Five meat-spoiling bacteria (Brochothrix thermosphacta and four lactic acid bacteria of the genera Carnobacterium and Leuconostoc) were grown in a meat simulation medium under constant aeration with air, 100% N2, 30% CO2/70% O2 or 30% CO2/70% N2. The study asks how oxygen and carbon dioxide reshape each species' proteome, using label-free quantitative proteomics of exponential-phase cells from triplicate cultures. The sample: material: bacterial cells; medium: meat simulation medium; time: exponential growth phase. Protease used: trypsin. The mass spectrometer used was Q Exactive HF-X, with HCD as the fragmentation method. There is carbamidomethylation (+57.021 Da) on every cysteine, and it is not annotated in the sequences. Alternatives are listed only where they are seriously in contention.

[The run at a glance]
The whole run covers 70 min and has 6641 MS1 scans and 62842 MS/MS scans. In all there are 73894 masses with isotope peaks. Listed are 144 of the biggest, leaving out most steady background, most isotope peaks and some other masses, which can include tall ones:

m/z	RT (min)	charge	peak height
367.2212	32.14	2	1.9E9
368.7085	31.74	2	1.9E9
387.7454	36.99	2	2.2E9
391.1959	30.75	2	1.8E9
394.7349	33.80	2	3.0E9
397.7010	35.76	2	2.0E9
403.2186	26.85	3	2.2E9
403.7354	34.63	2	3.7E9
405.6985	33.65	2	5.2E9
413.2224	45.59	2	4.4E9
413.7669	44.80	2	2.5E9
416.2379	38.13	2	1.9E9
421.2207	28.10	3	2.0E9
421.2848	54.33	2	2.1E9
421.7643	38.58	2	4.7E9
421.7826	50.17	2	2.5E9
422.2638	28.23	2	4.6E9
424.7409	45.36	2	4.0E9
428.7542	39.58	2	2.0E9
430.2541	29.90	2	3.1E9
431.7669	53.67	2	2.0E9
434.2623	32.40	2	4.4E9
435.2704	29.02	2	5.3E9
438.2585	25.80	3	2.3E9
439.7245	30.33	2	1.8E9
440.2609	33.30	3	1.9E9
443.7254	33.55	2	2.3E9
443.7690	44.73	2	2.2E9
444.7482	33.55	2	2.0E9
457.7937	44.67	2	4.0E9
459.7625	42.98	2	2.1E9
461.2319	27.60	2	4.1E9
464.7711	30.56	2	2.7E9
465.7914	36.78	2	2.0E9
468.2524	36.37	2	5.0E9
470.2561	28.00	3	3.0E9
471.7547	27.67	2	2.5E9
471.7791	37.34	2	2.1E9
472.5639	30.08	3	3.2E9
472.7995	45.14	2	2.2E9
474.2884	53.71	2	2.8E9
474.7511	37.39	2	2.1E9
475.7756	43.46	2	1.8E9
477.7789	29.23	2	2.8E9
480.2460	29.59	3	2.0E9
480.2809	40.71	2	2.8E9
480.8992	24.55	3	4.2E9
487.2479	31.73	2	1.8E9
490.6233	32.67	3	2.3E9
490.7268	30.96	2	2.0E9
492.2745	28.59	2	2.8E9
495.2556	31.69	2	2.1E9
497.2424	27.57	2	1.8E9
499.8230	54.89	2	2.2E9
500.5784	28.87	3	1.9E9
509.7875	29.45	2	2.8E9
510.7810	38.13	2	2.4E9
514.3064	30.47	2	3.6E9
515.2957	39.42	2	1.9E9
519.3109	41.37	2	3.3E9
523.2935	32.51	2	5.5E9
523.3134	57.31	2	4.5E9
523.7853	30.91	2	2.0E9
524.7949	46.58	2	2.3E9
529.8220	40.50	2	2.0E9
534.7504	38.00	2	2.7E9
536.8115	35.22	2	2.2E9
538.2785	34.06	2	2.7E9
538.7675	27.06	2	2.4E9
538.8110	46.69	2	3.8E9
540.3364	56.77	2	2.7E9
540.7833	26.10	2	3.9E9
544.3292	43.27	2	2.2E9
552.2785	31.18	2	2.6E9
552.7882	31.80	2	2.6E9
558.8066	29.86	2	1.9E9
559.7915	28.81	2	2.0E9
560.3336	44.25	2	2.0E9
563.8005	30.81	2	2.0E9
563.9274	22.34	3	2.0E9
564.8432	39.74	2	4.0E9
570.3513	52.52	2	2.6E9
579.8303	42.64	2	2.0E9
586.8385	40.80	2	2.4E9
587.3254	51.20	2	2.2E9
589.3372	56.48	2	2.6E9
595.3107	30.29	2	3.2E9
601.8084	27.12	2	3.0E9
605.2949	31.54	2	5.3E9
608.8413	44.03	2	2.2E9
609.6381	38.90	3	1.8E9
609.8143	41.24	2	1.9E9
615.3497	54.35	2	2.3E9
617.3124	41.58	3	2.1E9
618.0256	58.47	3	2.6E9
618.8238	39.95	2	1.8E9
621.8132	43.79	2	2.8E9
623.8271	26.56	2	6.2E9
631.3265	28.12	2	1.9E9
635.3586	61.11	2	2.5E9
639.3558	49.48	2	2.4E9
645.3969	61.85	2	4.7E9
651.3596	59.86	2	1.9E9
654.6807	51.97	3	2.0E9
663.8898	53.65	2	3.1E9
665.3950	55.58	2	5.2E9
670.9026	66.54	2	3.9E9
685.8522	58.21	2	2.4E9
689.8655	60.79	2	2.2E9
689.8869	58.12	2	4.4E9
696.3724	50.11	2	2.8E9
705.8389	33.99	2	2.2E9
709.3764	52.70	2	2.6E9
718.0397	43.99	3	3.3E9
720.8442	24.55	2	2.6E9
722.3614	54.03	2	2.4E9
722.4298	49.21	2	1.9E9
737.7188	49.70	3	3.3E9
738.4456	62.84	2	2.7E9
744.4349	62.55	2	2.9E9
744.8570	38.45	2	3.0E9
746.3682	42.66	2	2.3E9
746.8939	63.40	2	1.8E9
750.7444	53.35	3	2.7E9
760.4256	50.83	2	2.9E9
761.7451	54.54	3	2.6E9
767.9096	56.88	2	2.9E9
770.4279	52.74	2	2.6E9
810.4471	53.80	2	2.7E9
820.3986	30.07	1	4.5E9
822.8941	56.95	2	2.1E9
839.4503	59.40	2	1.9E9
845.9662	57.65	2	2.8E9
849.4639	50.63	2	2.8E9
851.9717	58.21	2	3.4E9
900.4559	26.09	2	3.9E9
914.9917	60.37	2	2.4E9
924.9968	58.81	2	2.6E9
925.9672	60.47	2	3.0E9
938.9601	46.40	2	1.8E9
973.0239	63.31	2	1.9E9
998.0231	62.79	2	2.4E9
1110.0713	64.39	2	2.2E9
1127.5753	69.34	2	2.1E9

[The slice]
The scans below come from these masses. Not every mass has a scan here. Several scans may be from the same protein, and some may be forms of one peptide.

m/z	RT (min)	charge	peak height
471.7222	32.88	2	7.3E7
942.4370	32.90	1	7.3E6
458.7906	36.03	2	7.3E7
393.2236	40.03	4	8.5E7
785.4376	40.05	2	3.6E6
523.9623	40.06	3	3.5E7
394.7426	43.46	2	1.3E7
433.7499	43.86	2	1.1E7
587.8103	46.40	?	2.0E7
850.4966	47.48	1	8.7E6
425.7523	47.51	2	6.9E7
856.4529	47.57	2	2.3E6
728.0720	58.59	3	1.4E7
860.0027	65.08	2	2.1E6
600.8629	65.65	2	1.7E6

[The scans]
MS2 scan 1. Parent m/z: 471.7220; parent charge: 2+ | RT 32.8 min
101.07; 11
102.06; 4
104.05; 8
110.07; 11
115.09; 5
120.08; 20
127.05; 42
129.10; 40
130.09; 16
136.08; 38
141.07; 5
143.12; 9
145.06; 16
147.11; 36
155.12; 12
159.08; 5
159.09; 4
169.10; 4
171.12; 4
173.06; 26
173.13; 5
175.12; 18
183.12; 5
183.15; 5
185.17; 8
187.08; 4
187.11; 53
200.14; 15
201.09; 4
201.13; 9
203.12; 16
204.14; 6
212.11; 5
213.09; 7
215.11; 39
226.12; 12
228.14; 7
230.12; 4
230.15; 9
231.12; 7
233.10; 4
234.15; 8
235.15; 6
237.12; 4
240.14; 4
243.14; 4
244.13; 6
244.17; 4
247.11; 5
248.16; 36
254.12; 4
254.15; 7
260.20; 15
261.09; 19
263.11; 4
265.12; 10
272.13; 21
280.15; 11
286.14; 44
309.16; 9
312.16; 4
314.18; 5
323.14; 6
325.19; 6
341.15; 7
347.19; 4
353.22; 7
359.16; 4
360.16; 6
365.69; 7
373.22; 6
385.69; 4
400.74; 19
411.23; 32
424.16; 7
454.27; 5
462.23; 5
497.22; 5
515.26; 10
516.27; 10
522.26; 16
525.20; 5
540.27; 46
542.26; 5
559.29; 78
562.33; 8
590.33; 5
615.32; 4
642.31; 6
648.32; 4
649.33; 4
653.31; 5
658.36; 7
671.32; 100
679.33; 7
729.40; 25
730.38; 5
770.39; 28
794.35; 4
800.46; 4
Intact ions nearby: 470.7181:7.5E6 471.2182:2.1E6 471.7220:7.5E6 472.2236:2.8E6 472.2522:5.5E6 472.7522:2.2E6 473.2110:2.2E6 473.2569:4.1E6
Peptide call: GDVMEYTK - high
Protein: Ribonuclease J (rnj, A0AAW9K6W0)
Peaks accounted for: y5 671.32; y4 540.27; y1-H2O 129.10; imm Y 136.08; y1 147.11; y2 248.16; y3 411.23; y6 770.39; b2 173.06; b3 272.13; a2 145.06; y4-H2O 522.26; y1-NH3 130.09; y2-H2O 230.15; imm M 104.05; int(MEY) 424.16; a3 244.13; int(VME) 360.16; y5-H2O 653.31; int(MEYT) 525.20; imm E 102.06; b3-H2O 254.12; y6^2 385.69
Probably co-isolated: DVAVPGTER (2+, m/z 472.25): y1 175.12; b2 215.11; b3 286.14; y5 559.29; y6 658.36; y7 729.40

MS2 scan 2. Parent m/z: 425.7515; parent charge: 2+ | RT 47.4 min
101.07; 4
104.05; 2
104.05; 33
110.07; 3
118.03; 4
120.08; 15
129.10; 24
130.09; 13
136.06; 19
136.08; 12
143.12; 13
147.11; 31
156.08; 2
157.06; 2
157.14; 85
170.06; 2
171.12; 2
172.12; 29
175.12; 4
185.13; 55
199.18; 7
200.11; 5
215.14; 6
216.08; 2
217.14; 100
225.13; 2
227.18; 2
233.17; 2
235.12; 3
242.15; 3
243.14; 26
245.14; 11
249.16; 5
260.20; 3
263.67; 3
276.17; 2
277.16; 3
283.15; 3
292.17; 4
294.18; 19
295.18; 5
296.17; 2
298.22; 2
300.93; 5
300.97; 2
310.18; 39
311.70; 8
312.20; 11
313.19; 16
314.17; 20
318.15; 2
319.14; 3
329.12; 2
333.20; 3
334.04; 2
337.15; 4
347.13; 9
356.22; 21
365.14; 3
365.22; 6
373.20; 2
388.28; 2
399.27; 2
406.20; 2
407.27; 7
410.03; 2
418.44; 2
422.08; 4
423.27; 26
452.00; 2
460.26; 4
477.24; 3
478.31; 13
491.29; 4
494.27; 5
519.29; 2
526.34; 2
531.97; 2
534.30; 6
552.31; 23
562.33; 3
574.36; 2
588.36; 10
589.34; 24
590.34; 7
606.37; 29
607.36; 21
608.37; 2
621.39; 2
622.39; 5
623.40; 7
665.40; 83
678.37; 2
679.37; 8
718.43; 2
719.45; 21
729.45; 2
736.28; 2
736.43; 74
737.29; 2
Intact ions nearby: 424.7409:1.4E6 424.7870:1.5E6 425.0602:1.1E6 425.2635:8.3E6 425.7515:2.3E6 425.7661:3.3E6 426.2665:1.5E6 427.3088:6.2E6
Peptide call: MIQALFK - high
Protein: Ribosomal processing cysteine protease Prp (RAK27_16365, A0AAW9KDM4)
Peaks accounted for: a2 217.14; imm M 104.05; y1 147.11; y5 606.37; y5-NH3 589.34; y1-H2O 129.10; y6 719.45; y2 294.18; int(IQA) 313.19; imm F 120.08; y1-NH3 130.09; y4 478.31; b2 245.14; y3 407.27; imm Q 101.07; y2-NH3 277.16; b3 373.20; y2-H2O 276.17

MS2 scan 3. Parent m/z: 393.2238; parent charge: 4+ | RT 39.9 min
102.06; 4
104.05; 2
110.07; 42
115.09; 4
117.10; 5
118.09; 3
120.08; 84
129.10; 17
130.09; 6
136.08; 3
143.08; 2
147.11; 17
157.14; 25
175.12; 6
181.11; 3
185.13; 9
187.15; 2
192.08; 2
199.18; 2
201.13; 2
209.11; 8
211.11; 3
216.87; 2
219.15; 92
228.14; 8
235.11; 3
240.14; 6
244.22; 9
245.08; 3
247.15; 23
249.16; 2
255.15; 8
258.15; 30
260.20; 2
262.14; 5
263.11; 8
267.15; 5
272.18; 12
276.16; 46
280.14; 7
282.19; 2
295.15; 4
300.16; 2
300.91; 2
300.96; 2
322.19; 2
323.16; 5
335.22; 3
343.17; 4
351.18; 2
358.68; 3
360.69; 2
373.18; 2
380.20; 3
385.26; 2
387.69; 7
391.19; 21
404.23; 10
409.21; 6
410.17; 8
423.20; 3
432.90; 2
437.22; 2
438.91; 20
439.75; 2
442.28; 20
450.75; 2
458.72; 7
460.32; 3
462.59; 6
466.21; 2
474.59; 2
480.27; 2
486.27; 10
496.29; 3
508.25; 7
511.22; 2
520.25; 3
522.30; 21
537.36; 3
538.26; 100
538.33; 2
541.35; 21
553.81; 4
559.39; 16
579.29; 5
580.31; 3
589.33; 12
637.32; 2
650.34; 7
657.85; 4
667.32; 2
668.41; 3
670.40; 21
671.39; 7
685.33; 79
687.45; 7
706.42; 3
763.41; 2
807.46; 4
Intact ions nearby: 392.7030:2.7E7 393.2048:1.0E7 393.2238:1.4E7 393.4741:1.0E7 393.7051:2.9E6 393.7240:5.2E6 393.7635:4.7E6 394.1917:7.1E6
Peptide call: LAAHADLAHEVGIPR - high
Protein: Ribonuclease J (rnj, A0AAW9K6W0)
Peaks accounted for: imm H 110.07; a2 157.14; y6 670.40; y5 541.35; y12^3 438.91; y4 442.28; y2 272.18; y11^2 589.33; y14^3 486.27; y7^2 404.23; b2 185.13; y2-NH3 255.15; int(AAH) 280.14; y13^3 462.59; y1 175.12; b6 579.29; y7 807.46; y10^2 553.81; imm E 102.06; y12^2 657.85; int(HEVG) 423.20; y9^2 496.29; int(HADL) 437.22; b8 763.41; y3 385.26; int(LAH) 322.19; int(ADL) 300.16; int(AAHA) 351.18; y8^2 439.75; b9^2 450.75

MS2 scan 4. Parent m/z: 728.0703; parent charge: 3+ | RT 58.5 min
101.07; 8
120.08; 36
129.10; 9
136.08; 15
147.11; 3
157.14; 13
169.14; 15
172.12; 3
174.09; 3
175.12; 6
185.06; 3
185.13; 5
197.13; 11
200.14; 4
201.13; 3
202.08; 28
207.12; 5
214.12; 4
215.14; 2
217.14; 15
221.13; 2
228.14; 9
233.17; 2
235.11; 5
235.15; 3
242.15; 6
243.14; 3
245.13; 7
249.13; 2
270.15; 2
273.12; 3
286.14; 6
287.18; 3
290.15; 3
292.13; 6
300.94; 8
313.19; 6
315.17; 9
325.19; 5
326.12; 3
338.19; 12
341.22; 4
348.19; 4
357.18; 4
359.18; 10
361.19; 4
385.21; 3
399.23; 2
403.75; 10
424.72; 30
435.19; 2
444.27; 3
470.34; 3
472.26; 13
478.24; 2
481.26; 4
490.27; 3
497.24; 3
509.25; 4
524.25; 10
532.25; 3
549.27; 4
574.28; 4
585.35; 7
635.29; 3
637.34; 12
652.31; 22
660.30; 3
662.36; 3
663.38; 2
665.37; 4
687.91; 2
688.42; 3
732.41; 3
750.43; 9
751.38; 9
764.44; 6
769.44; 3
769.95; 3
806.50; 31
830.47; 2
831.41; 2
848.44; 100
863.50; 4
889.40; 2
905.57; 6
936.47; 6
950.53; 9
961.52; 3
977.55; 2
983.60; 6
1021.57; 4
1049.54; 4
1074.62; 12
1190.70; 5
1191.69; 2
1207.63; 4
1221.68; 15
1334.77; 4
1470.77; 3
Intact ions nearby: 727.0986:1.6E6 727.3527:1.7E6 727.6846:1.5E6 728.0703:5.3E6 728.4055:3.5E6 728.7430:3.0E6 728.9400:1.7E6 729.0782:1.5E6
Peptide call: MINLLKPTYFIPVQGEYR - high
Protein: Ribonuclease J (rnj, A0AAW9K6W0)
Peaks accounted for: y7 848.44; imm F 120.08; y7^2 424.72; y5 652.31; int(PV-CO) 169.14; imm Y 136.08; a2 217.14; b10 1221.68; b4 472.26; y2 338.19; b9 1074.62; int(PV) 197.13; b3 359.18; y4 524.25; y6 751.38; int(IN) 228.14; imm Q 101.07; b2 245.13; b5 585.35; y1 175.12; int(PVQ) 325.19; int(PTYF) 509.25; int(IN-CO) 200.14; int(INL) 341.22; y8^2 481.26; b11 1334.77; a4 444.27; y5-NH3 635.29; y8 961.52; int(KPTY) 490.27; y7-NH3 831.41

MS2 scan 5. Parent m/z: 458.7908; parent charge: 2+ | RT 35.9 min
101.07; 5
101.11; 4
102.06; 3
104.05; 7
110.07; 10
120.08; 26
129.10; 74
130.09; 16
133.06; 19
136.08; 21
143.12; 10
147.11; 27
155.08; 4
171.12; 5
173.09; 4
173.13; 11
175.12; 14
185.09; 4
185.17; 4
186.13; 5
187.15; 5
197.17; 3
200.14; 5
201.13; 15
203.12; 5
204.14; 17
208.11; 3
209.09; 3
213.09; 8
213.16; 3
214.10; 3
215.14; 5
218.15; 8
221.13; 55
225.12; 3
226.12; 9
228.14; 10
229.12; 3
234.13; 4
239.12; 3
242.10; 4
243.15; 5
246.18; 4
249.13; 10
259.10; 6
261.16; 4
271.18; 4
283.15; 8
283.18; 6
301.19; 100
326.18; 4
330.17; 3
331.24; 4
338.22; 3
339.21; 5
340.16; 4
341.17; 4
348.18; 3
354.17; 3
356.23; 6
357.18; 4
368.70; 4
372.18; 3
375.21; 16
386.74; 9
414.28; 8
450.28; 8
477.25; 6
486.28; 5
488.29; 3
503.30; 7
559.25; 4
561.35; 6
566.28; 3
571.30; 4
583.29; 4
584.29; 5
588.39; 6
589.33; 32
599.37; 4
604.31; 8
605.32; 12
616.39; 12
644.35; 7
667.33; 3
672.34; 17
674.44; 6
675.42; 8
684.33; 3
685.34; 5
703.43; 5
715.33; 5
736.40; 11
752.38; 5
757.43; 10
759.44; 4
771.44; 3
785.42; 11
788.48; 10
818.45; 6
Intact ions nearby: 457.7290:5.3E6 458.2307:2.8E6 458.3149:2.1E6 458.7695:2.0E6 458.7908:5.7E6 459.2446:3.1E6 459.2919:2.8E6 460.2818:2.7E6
Peptide call: KNIFIPGK - high
Protein: Ribonuclease J (rnj, A0AAW9K6W0)
Peaks accounted for: y3 301.19; y1-H2O 129.10; y1 147.11; imm F 120.08; y2 204.14; int(NIF) 375.21; y1-NH3 130.09; b5 616.39; y7 788.48; b2-NH3 226.12; y4 414.28; precursor-NH3^2 450.28; b4 503.30; y6 674.44; y3-H2O 283.18; b3 356.23; y5 561.35; a5 588.39; b4-NH3 486.28; b2 243.15; b3-NH3 339.21; y2-H2O 186.13; b5-NH3 599.37; a1 101.11; b3-H2O 338.22; int(NIFI) 488.29; y7-NH3 771.44

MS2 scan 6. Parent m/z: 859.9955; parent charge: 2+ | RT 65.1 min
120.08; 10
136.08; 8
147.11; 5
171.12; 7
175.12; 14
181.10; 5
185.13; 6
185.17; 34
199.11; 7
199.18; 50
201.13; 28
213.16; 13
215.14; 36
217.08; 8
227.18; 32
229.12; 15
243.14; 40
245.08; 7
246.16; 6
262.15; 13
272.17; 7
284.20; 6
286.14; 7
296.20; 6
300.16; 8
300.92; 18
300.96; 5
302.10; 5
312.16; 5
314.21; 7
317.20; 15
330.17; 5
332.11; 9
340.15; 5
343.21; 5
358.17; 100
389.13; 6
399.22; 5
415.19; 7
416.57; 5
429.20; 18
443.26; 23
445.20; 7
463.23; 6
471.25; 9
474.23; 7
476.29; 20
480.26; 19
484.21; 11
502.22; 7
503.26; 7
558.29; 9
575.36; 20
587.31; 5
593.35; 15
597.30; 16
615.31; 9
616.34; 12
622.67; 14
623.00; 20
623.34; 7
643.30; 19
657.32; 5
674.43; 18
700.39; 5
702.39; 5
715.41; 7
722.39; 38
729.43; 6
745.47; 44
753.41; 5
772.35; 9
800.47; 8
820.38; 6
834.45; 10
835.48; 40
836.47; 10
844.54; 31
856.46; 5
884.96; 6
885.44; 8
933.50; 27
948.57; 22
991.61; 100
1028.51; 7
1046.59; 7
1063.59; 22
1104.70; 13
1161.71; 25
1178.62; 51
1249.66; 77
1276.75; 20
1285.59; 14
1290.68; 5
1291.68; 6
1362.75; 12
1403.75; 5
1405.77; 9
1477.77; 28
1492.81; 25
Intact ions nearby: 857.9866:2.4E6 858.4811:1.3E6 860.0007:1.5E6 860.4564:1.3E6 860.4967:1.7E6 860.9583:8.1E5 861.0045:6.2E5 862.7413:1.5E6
Peptide call: LLSEDGIFVAVVTISR - fairly high
Protein: Ribonuclease J (rnj, A0AAW9K6W0)
Peaks accounted for: y9 991.61; a2 199.18; y7 745.47; b2 227.18; y8 844.54; y11 1161.71; y14 1492.81; b4 443.26; y5 575.36; y4 476.29; y12 1276.75; y6 674.43; b6-H2O 597.30; y1 175.12; y10 1104.70; y2 262.15; imm F 120.08; b6 615.31; int(SED) 332.11; b5 558.29; int(EDGI) 415.19; b3 314.21; int(DGI) 286.14; b3-H2O 296.20; int(SEDG) 389.13; int(LSE-H2O) 312.16; int(LSE) 330.17; a6 587.31; int(EDG) 302.10
Probably co-isolated: IEDIADDLIELYAAR (2+, m/z 860.46): b2 243.14; y2 246.16; y3 317.20; b3 358.17; b4 471.25; y4 480.26; y5 593.35; b6 657.32; y6 722.39; b7 772.35; y7 835.48; y8 948.57; y9 1063.59; y10 1178.62; y11 1249.66; y12 1362.75; y13 1477.77

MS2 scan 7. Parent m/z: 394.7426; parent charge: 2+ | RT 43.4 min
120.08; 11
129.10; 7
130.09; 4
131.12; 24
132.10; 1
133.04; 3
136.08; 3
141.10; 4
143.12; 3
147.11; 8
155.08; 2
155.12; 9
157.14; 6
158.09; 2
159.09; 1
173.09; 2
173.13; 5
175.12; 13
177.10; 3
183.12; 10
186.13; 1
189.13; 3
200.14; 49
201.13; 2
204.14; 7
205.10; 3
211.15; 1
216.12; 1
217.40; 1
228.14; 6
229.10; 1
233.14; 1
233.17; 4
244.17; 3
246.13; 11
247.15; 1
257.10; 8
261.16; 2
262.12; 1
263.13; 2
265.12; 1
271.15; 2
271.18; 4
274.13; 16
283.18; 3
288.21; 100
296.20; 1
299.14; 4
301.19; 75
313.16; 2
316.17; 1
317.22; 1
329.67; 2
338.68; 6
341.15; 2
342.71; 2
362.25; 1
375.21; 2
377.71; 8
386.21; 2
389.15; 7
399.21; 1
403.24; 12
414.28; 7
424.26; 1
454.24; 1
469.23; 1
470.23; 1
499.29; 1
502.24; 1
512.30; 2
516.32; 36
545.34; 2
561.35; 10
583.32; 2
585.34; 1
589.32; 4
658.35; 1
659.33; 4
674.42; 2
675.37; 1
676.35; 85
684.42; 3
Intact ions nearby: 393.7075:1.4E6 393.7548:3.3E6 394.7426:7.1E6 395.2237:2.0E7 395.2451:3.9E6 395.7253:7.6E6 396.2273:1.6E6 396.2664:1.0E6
Relative to scan 5, this peptide measures about 128.10 Da lighter. The peaks in common include scan 5's y1, y2, y3, y4 and y5. Shifted by that mass: scan 5's b3 to 228.14 (b2 here), b4 to 375.21 (b3 here).
Peptide call: NIFIPGK - high
Protein: Ribonuclease J (rnj, A0AAW9K6W0)
Peaks accounted for: y3 301.19; a2 200.14; imm F 120.08; y5 561.35; y1 147.11; y1-H2O 129.10; y4 414.28; y2 204.14; b2 228.14; y1-NH3 130.09; y3-H2O 283.18; b3 375.21; y2-H2O 186.13

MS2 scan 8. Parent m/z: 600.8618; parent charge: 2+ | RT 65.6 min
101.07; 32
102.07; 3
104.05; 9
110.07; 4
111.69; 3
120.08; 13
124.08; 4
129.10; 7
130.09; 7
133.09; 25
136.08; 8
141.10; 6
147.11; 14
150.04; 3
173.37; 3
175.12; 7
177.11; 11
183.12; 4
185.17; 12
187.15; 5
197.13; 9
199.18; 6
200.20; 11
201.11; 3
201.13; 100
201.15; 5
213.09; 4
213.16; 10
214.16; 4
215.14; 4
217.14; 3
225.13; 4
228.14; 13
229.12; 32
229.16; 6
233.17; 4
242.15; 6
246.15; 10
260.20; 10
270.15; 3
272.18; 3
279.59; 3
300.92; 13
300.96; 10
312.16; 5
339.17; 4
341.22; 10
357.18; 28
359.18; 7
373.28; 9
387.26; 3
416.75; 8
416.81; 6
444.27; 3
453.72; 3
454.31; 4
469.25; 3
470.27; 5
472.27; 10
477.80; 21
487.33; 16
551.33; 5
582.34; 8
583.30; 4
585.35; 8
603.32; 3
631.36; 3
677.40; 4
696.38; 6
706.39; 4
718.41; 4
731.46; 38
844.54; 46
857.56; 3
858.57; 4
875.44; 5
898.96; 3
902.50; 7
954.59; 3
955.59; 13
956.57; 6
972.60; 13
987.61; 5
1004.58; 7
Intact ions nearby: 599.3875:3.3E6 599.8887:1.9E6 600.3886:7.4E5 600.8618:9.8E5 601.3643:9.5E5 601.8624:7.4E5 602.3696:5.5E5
Peptide call: DLQLMINLLK - high
Protein: Ribonuclease J (rnj, A0AAW9K6W0)
Peaks accounted for: a2 201.13; y7 844.54; y6 731.46; imm Q 101.07; b2 229.12; b3 357.18; y4 487.33; y1 147.11; y8 972.60; y8-NH3 955.59; int(IN) 228.14; int(LMIN) 472.27; int(INL) 341.22; y2 260.20; y3 373.28; imm M 104.05; y1-H2O 129.10; y1-NH3 130.09; int(MIN) 359.18; int(LQ) 242.15; b6-H2O 696.38; b4 470.27; int(INLL) 454.31; int(LQ-CO) 214.16; b3-H2O 339.17; b5-H2O 583.30

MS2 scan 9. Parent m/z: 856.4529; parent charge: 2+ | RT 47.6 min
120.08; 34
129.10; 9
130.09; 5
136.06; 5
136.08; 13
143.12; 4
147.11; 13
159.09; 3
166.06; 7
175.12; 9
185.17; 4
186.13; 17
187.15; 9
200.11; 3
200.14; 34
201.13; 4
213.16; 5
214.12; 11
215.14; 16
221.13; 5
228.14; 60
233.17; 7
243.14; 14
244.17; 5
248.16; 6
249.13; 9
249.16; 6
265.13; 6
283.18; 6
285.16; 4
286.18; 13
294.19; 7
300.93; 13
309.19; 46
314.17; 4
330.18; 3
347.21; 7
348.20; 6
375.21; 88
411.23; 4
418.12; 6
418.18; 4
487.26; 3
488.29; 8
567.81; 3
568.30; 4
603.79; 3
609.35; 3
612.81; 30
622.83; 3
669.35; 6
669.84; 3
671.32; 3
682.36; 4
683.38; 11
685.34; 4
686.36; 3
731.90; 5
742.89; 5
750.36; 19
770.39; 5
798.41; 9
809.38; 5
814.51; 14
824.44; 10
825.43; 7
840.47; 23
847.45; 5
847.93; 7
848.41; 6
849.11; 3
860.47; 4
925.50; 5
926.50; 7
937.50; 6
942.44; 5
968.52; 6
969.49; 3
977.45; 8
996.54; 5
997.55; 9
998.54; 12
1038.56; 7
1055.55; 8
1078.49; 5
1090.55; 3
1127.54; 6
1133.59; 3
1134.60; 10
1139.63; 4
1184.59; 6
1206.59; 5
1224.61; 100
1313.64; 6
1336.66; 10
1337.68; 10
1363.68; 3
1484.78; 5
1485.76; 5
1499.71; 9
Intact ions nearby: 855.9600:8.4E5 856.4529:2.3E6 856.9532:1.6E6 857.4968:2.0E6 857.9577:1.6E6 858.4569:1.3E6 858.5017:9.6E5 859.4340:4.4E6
Compared with scan 1, this peptide measures about 769.46 Da heavier. Recurring here: that scan's y1, y2, y3, y5 and y6.
Peptide call: NIFIPGKGDVMEYTK - high
Protein: Ribonuclease J (rnj, A0AAW9K6W0)
Peaks accounted for: y11 1224.61; b3 375.21; b2 228.14; a2 200.14; imm F 120.08; y11^2 612.81; int(GK) 186.13; y1 147.11; imm Y 136.08; y12 1337.68; y1-H2O 129.10; b4 488.29; precursor-NH3^2 847.93; a3 347.21; y12^2 669.35; y2 248.16; y10 1127.54; int(PGK) 283.18; y13 1484.78; y1-NH3 130.09; y8 942.44; precursor-H2O^2 847.45; y13^2 742.89; y6 770.39; y3 411.23; y5 671.32

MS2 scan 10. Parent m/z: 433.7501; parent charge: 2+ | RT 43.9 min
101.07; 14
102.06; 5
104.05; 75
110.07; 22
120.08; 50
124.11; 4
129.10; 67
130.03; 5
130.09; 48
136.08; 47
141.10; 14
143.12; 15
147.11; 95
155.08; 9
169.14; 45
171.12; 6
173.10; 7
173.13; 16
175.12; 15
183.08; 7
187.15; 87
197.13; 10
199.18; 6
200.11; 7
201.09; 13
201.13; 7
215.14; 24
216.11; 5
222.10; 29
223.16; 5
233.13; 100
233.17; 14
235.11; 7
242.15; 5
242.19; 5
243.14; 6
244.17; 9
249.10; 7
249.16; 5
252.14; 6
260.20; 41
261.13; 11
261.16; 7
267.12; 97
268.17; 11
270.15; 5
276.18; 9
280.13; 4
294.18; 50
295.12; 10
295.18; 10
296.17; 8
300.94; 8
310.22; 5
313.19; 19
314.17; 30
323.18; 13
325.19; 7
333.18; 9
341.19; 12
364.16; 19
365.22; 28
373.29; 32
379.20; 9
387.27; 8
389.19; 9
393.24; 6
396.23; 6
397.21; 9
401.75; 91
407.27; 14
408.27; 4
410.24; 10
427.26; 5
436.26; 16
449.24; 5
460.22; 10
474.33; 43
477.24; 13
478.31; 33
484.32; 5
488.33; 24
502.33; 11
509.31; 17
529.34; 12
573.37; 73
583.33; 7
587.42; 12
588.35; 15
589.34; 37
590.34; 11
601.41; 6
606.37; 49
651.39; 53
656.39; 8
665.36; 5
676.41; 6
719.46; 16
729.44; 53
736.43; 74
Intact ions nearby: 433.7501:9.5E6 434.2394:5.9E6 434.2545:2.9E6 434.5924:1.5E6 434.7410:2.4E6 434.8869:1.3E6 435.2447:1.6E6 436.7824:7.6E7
Against scan 2, this peptide measures about 16.00 Da heavier. The peaks in common include scan 2's y1, y2, y3, y4, y5 and y6. Shifted by that mass: scan 2's b2 to 261.13, b3 to 389.19.
Peptide call: M[+15.9949]IQALFK - high
Protein: Ribosomal processing cysteine protease Prp (RAK27_16365, A0AAW9KDM4)
Peaks accounted for: a2 233.13; y1 147.11; precursor-CH4SO^2 401.75; imm M 104.05; y1-H2O 129.10; y2 294.18; imm F 120.08; y5 606.37; y1-NH3 130.09; y5-NH3 589.34; y4 478.31; int(IQA) 313.19; b5-CH4SO 509.31; y6 719.46; y3 407.27; imm Q 101.07; b2 261.13; b2-CH4SO 197.13; y2-H2O 276.18; b3 389.19; b6-CH4SO 656.39; b3-CH4SO 325.19; b4-CH4SO 396.23
Probably co-isolated: MYAELLK (2+, m/z 434.24): y2 260.20; b2 295.12; y3 373.29; y4 502.33; y5 573.37; y6 736.43

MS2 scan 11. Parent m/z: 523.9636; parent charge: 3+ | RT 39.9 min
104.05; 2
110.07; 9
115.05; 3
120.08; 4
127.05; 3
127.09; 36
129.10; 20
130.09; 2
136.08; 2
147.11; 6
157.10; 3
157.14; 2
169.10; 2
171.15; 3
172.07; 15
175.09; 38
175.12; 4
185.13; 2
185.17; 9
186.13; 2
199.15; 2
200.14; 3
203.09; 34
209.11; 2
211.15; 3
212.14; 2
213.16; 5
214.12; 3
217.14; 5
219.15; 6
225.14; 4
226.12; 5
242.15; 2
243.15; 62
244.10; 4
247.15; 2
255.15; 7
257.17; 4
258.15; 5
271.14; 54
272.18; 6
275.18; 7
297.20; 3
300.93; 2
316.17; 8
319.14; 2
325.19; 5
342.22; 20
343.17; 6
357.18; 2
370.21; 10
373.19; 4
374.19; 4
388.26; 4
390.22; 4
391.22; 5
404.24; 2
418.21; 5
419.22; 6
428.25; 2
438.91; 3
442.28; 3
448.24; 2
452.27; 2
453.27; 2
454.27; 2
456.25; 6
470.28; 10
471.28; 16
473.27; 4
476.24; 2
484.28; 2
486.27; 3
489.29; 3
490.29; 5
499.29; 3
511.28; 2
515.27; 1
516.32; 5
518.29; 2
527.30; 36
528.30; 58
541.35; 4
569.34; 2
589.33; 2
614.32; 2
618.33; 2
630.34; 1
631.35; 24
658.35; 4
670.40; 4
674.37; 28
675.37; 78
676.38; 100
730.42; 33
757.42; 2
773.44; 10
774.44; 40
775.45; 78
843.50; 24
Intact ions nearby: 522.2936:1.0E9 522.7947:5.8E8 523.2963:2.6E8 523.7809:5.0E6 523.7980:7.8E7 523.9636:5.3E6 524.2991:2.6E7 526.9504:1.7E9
Same neutral mass as scan 3, at another charge and at about the same time. The peaks in common include that scan's y2, y4, y5, y6, y7^2, y11^2, y12^3 and y14^3.
Peptide call: LAAHADLAHEVGIPR - fairly high
Protein: Ribonuclease J (rnj, A0AAW9K6W0)
Peaks accounted for: b7-H2O 674.37; imm H 110.07; y2-NH3 255.15; y2 272.18; y5 541.35; y6 670.40; y1 175.12; y4 442.28; y12^3 438.91; y14^3 486.27; y7^2 404.24; precursor-NH3^3 518.29; y11^2 589.33; b2 185.13; a2 157.14; b10^2 515.27

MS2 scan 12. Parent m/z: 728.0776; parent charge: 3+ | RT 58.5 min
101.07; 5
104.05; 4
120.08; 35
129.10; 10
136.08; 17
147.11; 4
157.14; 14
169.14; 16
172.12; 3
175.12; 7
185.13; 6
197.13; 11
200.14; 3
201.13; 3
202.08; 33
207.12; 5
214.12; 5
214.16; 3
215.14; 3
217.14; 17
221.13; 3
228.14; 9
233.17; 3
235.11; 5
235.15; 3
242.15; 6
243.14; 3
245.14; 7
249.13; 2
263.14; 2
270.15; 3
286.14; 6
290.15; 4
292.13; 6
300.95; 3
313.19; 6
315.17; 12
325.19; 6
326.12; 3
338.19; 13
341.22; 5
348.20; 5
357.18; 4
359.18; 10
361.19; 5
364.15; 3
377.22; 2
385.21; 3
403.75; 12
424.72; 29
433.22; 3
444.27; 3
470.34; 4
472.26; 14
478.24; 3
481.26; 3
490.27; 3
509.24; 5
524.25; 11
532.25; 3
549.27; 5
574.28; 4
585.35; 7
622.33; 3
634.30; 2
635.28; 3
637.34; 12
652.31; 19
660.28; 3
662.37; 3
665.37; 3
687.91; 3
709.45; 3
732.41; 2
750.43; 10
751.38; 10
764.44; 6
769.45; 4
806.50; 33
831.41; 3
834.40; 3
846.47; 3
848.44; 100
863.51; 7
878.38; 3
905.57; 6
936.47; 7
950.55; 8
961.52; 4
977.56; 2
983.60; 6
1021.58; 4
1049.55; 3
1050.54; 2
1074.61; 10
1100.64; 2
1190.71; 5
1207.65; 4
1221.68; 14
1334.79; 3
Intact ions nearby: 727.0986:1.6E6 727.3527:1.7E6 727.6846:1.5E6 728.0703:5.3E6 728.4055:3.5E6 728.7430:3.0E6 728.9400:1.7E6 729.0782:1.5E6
Same precursor as scan 4 and at about the same time. The peaks in common include scan 4's y1, y2, y4, y5, y6, y7, y7^2 and y8.
Peptide call: MINLLKPTYFIPVQGEYR - high
Protein: Ribonuclease J (rnj, A0AAW9K6W0)
Peaks accounted for: y7 848.44; imm F 120.08; y7^2 424.72; y5 652.31; imm Y 136.08; a2 217.14; int(PV-CO) 169.14; b4 472.26; b10 1221.68; y2 338.19; int(PV) 197.13; y4 524.25; b9 1074.61; b3 359.18; y6 751.38; int(IN) 228.14; y1 175.12; b5 585.35; b2 245.14; int(PVQ) 325.19; imm Q 101.07; int(INL) 341.22; int(PTYF) 509.24; y8 961.52; imm M 104.05; int(IN-CO) 200.14; y5-NH3 635.28; a4 444.27; int(KPTY) 490.27; y7-NH3 831.41; int(PTYFI) 622.33; y5-H2O 634.30

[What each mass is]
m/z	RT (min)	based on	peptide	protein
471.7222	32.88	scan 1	GDVMEYTK	rnj
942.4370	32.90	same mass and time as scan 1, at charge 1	GDVMEYTK	rnj
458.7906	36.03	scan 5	KNIFIPGK	rnj
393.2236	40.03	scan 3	LAAHADLAHEVGIPR	rnj
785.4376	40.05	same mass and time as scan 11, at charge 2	LAAHADLAHEVGIPR	rnj
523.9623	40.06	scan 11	LAAHADLAHEVGIPR	rnj
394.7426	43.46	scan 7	NIFIPGK	rnj
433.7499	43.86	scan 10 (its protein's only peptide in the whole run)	M[+15.9949]IQALFK	Ribosomal processing cysteine protease Prp (A0AAW9KDM4) (rests on one peptide)
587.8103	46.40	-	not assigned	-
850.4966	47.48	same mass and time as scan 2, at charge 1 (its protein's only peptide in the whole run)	MIQALFK	Ribosomal processing cysteine protease Prp (A0AAW9KDM4) (rests on one peptide)
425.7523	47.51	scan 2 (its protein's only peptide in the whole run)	MIQALFK	Ribosomal processing cysteine protease Prp (A0AAW9KDM4) (rests on one peptide)
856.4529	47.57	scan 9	NIFIPGKGDVMEYTK	rnj
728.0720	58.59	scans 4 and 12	MINLLKPTYFIPVQGEYR	rnj
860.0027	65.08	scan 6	LLSEDGIFVAVVTISR	rnj
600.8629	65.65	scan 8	DLQLMINLLK	rnj

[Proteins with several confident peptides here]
- Scans 1, 3, 4, 5, 6, 7, 8, 9, 11 and 12: 8 peptides of Ribonuclease J (rnj, A0AAW9K6W0). These scans cover residues 370-391, 393-423 and 457-472 of its 563 residues.